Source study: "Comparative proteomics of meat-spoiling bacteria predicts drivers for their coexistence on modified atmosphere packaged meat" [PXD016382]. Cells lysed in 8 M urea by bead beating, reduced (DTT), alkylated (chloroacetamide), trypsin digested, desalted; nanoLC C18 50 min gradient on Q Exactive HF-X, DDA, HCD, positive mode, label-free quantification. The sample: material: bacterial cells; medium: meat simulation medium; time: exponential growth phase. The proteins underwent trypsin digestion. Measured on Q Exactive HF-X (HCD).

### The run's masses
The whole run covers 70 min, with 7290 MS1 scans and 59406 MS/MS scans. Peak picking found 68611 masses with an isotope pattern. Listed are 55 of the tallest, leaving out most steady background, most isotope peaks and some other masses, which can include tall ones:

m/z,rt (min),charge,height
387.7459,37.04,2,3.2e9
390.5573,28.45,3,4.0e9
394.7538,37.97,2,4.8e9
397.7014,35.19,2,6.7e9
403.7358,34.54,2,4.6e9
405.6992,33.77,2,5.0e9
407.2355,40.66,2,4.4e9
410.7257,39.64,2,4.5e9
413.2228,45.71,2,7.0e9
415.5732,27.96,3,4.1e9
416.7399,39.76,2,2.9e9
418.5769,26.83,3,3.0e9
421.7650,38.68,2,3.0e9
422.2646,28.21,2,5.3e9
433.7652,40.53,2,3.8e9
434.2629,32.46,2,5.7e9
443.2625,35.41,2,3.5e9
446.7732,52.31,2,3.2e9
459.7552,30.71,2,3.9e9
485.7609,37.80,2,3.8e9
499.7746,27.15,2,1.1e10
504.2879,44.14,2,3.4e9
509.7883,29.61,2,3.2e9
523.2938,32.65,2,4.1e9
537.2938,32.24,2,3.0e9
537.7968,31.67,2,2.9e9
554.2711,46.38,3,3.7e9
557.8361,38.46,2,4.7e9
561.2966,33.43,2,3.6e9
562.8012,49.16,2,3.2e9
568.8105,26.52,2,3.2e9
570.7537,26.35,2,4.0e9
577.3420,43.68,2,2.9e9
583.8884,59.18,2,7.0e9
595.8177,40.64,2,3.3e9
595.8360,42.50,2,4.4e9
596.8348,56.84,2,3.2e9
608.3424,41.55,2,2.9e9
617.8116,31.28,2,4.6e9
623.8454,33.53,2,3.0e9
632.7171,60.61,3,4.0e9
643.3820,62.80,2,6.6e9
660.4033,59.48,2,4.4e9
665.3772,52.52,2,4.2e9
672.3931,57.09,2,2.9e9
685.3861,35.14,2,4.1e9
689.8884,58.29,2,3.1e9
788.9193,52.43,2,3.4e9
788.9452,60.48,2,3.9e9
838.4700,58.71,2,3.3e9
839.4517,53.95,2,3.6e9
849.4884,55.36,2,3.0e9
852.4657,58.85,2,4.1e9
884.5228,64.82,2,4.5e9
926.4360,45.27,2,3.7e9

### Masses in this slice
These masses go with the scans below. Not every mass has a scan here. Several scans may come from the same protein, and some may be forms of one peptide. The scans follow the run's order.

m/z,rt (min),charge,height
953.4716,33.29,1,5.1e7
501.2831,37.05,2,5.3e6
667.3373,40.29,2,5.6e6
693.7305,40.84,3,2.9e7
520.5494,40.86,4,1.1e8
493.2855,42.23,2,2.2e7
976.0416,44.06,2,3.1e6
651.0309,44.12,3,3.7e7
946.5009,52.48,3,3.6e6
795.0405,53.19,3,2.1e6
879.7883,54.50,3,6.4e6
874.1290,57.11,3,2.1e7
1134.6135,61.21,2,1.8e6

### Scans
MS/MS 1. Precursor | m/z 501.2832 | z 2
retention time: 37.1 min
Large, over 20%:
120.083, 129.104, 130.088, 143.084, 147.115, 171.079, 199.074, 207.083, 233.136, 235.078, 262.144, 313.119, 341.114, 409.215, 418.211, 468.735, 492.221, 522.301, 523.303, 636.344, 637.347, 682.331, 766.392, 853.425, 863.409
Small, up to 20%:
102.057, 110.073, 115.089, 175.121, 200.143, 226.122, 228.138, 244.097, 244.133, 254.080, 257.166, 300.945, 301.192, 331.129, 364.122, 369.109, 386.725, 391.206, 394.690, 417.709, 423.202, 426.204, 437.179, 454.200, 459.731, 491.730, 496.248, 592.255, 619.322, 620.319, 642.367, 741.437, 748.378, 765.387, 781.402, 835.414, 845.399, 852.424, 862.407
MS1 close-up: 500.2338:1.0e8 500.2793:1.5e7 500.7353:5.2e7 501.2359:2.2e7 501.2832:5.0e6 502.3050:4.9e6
Fragment ions:
mz,ion
147.115,y1
301.192,y3
642.367,y7
741.437,y8
130.088,y1-NH3
781.402,b8-NH3
233.136,a2
Sequences that fit:
1. M[Oxidation]IVGLGNPGK 90%
Protein: Peptidyl-tRNA hydrolase (pth, A0A1D2L0H7)

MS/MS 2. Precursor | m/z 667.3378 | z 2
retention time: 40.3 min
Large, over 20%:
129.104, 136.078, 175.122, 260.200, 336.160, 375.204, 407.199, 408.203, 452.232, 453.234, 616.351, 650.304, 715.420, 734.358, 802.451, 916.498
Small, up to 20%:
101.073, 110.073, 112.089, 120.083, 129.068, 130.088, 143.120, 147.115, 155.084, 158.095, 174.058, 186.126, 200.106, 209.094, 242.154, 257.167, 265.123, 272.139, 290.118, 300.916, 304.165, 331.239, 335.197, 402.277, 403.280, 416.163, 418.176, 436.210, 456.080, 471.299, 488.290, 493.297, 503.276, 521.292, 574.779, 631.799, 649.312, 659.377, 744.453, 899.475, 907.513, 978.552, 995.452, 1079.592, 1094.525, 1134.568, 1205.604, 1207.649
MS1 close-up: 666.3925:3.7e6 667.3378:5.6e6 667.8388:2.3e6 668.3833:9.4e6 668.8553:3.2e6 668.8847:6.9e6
Fragment ions:
mz,ion
175.122,y1
304.165,y2
375.204,y3
488.290,y4
616.351,y5
715.420,y6
802.451,y7
916.498,y8
1134.568,y9
1205.604,y10
129.068,b2
200.106,b3
418.176,b4
158.095,y1-NH3
899.475,y8-NH3
101.073,a2
112.089,imm. R-NH3
Sequences that fit:
1. GAAW[Dioxidation]NSVQIAER 90%
Protein: Aspartate-semialdehyde dehydrogenase (asd, A0A1D2LWF2)

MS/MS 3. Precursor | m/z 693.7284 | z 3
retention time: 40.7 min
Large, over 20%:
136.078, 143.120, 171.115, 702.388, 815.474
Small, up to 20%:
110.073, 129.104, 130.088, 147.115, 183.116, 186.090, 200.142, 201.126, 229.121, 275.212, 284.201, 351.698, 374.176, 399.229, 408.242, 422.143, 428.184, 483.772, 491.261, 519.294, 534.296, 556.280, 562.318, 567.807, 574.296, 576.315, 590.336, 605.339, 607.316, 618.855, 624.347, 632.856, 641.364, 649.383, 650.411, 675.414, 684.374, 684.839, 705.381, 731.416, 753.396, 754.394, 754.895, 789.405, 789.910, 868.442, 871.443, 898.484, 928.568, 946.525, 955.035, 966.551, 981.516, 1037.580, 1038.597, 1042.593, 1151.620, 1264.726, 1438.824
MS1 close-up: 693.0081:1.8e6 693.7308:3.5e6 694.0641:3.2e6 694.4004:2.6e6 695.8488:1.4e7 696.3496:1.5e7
Fragment ions:
mz,ion
147.115,y1
275.212,y2
534.296,y5
605.339,y6
702.388,y7
351.698,y7^2
815.474,y8
408.242,y8^2
928.568,y9
1042.593,y10
1438.824,y14
898.484,y17^2
955.035,y18^2
171.115,b2
284.201,b3
399.229,b4
641.364,b6
483.772,b9^2
1037.580,b10
519.294,b10^2
1151.620,b11
576.315,b11^2
632.856,b12^2
129.104,y1-H2O
130.088,y1-NH3
684.374,y7-H2O
946.525,y18-NH3^2
624.347,b6-NH3
567.807,b11-NH3^2
143.120,a2
186.090,int. AN
201.126,int. LD-CO
229.121,int. LD
428.184,int. PASGD
556.280,int. PASGDK
Sequences that fit:
1. AVLDNKPVEANILPASGDKK 99%
Protein: Aspartate-semialdehyde dehydrogenase (asd, A0A1D2LWF2)

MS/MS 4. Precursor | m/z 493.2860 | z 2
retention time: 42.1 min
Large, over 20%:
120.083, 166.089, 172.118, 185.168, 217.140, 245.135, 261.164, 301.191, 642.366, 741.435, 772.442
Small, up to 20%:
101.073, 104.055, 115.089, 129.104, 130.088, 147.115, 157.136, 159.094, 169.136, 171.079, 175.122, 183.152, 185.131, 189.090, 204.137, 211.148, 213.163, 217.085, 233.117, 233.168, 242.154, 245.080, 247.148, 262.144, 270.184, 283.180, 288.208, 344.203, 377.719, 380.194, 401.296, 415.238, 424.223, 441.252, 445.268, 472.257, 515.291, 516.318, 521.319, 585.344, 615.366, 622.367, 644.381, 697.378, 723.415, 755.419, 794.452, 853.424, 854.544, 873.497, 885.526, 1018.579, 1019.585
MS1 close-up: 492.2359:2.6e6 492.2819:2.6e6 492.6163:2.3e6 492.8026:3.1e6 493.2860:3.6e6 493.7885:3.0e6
Relative to scan 1, the neutral mass is about 15.99 Da lighter. Shared peaks include that scan's y1, y3, y7 and y8.
Fragment ions:
mz,ion
147.115,y1
204.137,y2
301.191,y3
415.238,y4
472.257,y5
585.344,y6
642.366,y7
741.435,y8
245.135,b2
344.203,b3
129.104,y1-H2O
130.088,y1-NH3
283.180,y3-H2O
217.140,a2
270.184,int. IVG
104.055,imm. M
Sequences that fit:
1. MIVGLGNPGK 99%
Protein: Peptidyl-tRNA hydrolase (pth, A0A1D2L0H7)
Further peaks fit a co-eluting peptide: VLQQDLLR [z=2] - y1 175.122, b2 213.163, y2 288.208, y3 401.296, y4 516.318, y5 644.381, y6 772.442, y7 885.526

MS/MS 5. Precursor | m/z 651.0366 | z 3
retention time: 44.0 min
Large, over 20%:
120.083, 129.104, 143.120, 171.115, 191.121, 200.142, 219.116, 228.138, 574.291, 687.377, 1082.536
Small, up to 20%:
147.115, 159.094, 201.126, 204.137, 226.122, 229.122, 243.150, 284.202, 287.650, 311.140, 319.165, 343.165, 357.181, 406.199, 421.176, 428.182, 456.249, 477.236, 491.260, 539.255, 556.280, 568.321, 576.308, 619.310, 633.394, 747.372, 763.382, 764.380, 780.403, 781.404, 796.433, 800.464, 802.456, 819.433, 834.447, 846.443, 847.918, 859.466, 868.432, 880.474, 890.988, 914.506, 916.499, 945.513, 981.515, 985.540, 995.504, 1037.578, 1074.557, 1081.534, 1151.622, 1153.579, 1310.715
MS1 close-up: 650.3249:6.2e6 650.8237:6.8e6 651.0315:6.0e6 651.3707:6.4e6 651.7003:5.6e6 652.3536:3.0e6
Relative to scan 3, the neutral mass is about 128.08 Da lighter. Shared peaks include that scan's b2, b3, b10, b11 and y1. Moved by the same mass, divided by the ion's charge: that scan's y10 to 914.506 (y9 here), y17^2 to 834.447 (y16^2 here), y18^2 to 890.988 (y17^2 here).
Fragment ions:
mz,ion
147.115,y1
319.165,y3
406.199,y4
477.236,y5
574.291,y6
287.650,y6^2
687.377,y7
800.464,y8
914.506,y9
985.540,y10
1310.715,y13
834.447,y16^2
890.988,y17^2
171.115,b2
284.202,b3
1037.578,b10
1151.622,b11
129.104,y1-H2O
556.280,y6-H2O
143.120,a2
200.142,int. NI-CO
201.126,int. LD-CO
228.138,int. NI
229.122,int. LD
243.150,int. NK
343.165,int. LDN
428.182,int. PASGD
Sequences that fit:
1. AVLDNKPVEANILPASGDK 90%
Protein: Aspartate-semialdehyde dehydrogenase (asd, A0A1D2LWF2)

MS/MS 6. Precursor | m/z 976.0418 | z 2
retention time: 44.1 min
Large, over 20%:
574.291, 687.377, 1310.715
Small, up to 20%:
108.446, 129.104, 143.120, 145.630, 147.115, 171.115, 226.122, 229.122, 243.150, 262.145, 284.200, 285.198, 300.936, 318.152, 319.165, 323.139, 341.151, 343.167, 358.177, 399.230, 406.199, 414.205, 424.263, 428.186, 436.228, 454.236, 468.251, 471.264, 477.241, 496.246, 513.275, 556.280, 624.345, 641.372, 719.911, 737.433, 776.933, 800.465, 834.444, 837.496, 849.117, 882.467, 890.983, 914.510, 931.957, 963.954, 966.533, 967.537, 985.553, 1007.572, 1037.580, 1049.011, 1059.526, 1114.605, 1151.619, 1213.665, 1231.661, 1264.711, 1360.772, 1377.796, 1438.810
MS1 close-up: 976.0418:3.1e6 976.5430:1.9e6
The same neutral mass as scan 5, in a different charge state and at about the same time. Shared peaks include that scan's y6, y7, y8, y9, y10, y13, y16^2 and y17^2.
Fragment ions:
mz,ion
147.115,y1
262.145,y2
319.165,y3
406.199,y4
477.241,y5
574.291,y6
687.377,y7
800.465,y8
914.510,y9
985.553,y10
1213.665,y12
1310.715,y13
1438.810,y14
719.911,y14^2
776.933,y15^2
834.444,y16^2
890.983,y17^2
171.115,b2
284.200,b3
399.230,b4
513.275,b5
641.372,b6
837.496,b8
966.533,b9
1037.580,b10
1151.619,b11
1264.711,b12
1377.796,b13
129.104,y1-H2O
556.280,y6-H2O
967.537,y10-H2O
496.246,b5-NH3
624.345,b6-NH3
1360.772,b13-NH3
143.120,a2
229.122,int. LD
243.150,int. NK
343.167,int. LDN
358.177,int. DNK
414.205,int. VEAN
428.186,int. PASGD
471.264,int. LDNK
Sequences that fit:
1. AVLDNKPVEANILPASGDK 99%
Protein: Aspartate-semialdehyde dehydrogenase (asd, A0A1D2LWF2)

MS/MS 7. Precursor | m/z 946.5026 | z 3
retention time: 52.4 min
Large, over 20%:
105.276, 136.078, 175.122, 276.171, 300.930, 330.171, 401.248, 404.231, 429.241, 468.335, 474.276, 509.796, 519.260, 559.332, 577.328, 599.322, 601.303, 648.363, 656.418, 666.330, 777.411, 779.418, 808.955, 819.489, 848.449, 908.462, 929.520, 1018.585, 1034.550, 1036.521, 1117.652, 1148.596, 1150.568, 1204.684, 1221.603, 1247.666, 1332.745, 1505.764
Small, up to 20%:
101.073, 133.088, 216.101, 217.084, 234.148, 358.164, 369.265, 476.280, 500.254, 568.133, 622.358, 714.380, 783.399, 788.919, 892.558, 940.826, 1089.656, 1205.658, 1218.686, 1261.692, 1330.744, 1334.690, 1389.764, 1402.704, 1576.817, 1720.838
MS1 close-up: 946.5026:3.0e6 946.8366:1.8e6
Fragment ions:
mz,ion
175.122,y1
276.171,y2
404.231,y3
519.260,y4
666.330,y5
779.418,y6
908.462,y7
1036.521,y8
1150.568,y9
1221.603,y10
1334.690,y11
1505.764,y13
1720.838,y16
369.265,b3
468.335,b4
656.418,b6
819.489,b7
474.276,b8^2
1018.585,b9
509.796,b9^2
1117.652,b10
559.332,b10^2
1204.684,b11
1332.745,b13
1389.764,b14
808.955,b16^2
622.358,b12-H2O^2
1089.656,a10
940.826,p-NH3^3
216.101,int. SGA
401.248,int. IVST
101.073,imm. Q
136.078,imm. Y
Sequences that fit:
1. RVIVSTYQAVSGAGNLANQELFDQTR 99%
Protein: Aspartate-semialdehyde dehydrogenase (asd, A0A1D2LWF2)

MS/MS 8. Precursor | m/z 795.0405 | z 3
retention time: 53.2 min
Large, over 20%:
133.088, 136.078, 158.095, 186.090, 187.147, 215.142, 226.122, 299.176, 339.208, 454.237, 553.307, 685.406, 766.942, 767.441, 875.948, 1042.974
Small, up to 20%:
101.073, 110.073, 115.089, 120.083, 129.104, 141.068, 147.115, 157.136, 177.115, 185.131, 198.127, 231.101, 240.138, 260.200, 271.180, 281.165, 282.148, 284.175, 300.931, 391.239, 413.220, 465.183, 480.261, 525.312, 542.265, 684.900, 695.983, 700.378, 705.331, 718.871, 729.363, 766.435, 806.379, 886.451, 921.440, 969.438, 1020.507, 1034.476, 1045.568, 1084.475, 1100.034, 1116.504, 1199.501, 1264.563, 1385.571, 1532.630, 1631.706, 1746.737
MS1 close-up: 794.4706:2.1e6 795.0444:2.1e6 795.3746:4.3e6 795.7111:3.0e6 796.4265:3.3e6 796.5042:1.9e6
Fragment ions:
mz,ion
147.115,y1
284.175,y2
413.220,y3
542.265,y4
705.331,y5
806.379,y6
969.438,y7
1084.475,y8
1199.501,y9
1385.571,y11
1532.630,y12
1631.706,y13
1746.737,y14
1042.974,y17^2
186.090,b2
299.176,b3
129.104,y1-H2O
281.165,b3-H2O
282.148,b3-NH3
158.095,a2
271.180,a3
157.136,int. AI-CO
185.131,int. AI
198.127,int. PQ-CO
226.122,int. PQ
339.208,int. IPQ
454.237,int. PQID
553.307,int. PQIDV
700.378,int. PQIDVF
101.073,imm. Q
110.073,imm. H
120.083,imm. F
136.078,imm. Y
Sequences that fit:
1. NAIPQIDVFGEDDYTYEEHK 99%
Protein: Aspartate-semialdehyde dehydrogenase (asd, A0A1D2LWF2)

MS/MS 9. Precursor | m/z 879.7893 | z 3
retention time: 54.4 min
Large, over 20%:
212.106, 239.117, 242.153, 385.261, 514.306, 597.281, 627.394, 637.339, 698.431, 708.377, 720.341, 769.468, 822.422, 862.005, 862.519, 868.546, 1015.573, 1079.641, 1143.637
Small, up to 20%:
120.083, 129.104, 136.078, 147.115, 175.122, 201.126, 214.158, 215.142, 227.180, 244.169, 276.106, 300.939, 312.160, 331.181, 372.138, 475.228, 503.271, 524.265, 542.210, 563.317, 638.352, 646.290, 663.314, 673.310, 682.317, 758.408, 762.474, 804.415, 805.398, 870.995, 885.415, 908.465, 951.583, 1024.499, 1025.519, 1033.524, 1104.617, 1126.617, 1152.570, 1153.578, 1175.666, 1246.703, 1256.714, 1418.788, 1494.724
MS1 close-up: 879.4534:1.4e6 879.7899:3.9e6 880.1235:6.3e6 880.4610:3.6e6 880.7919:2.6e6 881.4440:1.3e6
Fragment ions:
mz,ion
175.122,y1
385.261,y3
514.306,y4
627.394,y5
698.431,y6
769.468,y7
1015.573,y9
1143.637,y10
1256.714,y11
908.465,y16^2
239.117,b2
637.339,b6
708.377,b7
822.422,b8
1033.524,b10
597.281,b11^2
1494.724,b14
885.415,b16^2
1079.641,y10-CH4SO
1126.617,y10-NH3
563.317,y10-H2O^2
804.415,b8-H2O
805.398,b8-NH3
682.317,b13-H2O^2
212.106,int. NP
214.158,int. IQ-CO
215.142,int. TI
227.180,int. II
242.153,int. IQ
276.106,int. QM[Oxidation]
372.138,int. PNC[Carbamidomethyl]
673.310,int. PNC[Carbamidomethyl]STI
Sequences that fit:
1. THN[Deamidated]GIIANPNC[Carbamidomethyl]STIQM[Oxidation]VAALEPIR 95%
Protein: Aspartate-semialdehyde dehydrogenase (asd, A0A1D2LWF2)

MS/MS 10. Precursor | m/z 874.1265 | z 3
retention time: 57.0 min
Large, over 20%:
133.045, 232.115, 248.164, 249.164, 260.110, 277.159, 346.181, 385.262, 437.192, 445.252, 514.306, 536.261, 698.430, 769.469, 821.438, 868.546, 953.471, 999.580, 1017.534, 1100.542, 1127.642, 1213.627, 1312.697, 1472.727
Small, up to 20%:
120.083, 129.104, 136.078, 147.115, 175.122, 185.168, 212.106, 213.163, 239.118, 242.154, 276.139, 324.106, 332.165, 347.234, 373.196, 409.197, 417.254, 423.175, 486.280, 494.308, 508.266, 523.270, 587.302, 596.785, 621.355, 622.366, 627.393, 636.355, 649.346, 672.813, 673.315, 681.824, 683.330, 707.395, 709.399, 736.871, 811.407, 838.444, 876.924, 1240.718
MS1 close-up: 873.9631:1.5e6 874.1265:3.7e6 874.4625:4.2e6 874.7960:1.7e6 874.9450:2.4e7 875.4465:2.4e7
Against scan 9, the neutral mass is about 16.99 Da lighter. Shared peaks include that scan's b2, y1, y3, y4, y5, y6 and y7. Moved by the same mass, divided by the ion's charge: that scan's b16^2 to 876.924.
Fragment ions:
mz,ion
175.122,y1
385.262,y3
514.306,y4
627.393,y5
698.430,y6
769.469,y7
868.546,y8
999.580,y9
1127.642,y10
1240.718,y11
239.118,b2
523.270,b5
636.355,b6
707.395,b7
821.438,b8
596.785,b11^2
811.407,b15^2
876.924,b16^2
681.824,b13-H2O^2
953.471,b18-NH3^2
242.154,int. VAA
373.196,int. IQM
133.045,imm. C(cam)
Sequences that fit:
1. THNGIIANPNC[Carbamidomethyl]STIQMVAALEPIR 99%
Protein: Aspartate-semialdehyde dehydrogenase (asd, A0A1D2LWF2)
Further peaks fit a co-eluting peptide: IYC[Carbamidomethyl]VLFDESQFVTK [z=2] - y1 147.115, y2 248.164, b2 277.159, y3 347.234, b3 437.192, y4 494.308, b4 536.261, y5 622.366, b5 649.346, y6 709.399, y7 838.444, y9 1100.542, y10 1213.627, y11 1312.697, y12 1472.727

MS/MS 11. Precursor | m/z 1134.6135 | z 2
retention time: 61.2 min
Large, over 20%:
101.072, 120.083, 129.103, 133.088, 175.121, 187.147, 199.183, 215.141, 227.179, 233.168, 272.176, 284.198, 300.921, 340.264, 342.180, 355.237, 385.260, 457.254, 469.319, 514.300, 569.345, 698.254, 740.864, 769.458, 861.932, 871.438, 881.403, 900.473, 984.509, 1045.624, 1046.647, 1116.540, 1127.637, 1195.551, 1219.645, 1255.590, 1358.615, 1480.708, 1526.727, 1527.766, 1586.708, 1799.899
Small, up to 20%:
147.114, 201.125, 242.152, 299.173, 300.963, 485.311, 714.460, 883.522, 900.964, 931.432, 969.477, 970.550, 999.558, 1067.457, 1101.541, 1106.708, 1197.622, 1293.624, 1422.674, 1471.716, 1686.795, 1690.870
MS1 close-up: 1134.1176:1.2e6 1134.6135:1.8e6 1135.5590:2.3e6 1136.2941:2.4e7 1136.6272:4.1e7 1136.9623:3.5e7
Against scan 10, the neutral mass is about 352.15 Da lighter. Recurring here: scan 10's y1, y3, y4, y7, y9 and y10.
Fragment ions:
mz,ion
175.121,y1
385.260,y3
514.300,y4
769.458,y7
999.558,y9
1127.637,y10
1799.899,y16
900.473,y16^2
284.198,b3
355.237,b4
984.509,y18-NH3^2
101.072,imm. Q
Sequences that fit:
1. GIIANPNC[Carbamidomethyl]STIQMVAALEPIR 80%
Protein: Aspartate-semialdehyde dehydrogenase (asd, A0A1D2LWF2), if the peptide is right

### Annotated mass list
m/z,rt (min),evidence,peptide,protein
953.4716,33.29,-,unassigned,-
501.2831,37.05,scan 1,M[Oxidation]IVGLGNPGK,pth
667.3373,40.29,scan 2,GAAW[Dioxidation]NSVQIAER,asd
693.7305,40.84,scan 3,AVLDNKPVEANILPASGDKK,asd
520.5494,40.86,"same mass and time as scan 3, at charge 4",AVLDNKPVEANILPASGDKK,asd
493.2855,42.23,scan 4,MIVGLGNPGK,pth
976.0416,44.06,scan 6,AVLDNKPVEANILPASGDK,asd
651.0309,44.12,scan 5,AVLDNKPVEANILPASGDK,asd
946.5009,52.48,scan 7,RVIVSTYQAVSGAGNLANQELFDQTR,asd
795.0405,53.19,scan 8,NAIPQIDVFGEDDYTYEEHK,asd
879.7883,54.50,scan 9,THN[Deamidated]GIIANPNC[Carbamidomethyl]STIQM[Oxidation]VAALEPIR,asd
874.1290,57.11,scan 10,THNGIIANPNC[Carbamidomethyl]STIQMVAALEPIR,asd
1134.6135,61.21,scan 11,GIIANPNC[Carbamidomethyl]STIQMVAALEPIR (uncertain),"asd, if the peptide is right"

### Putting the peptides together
- Scans 2, 3, 5, 6, 7, 8, 9 and 10: 6 peptides of Aspartate-semialdehyde dehydrogenase (asd, A0A1D2LWF2). These scans cover residues 120-143, 150-195, 202-221 and 328-339 of its 346 residues. Scan 11 may belong here too.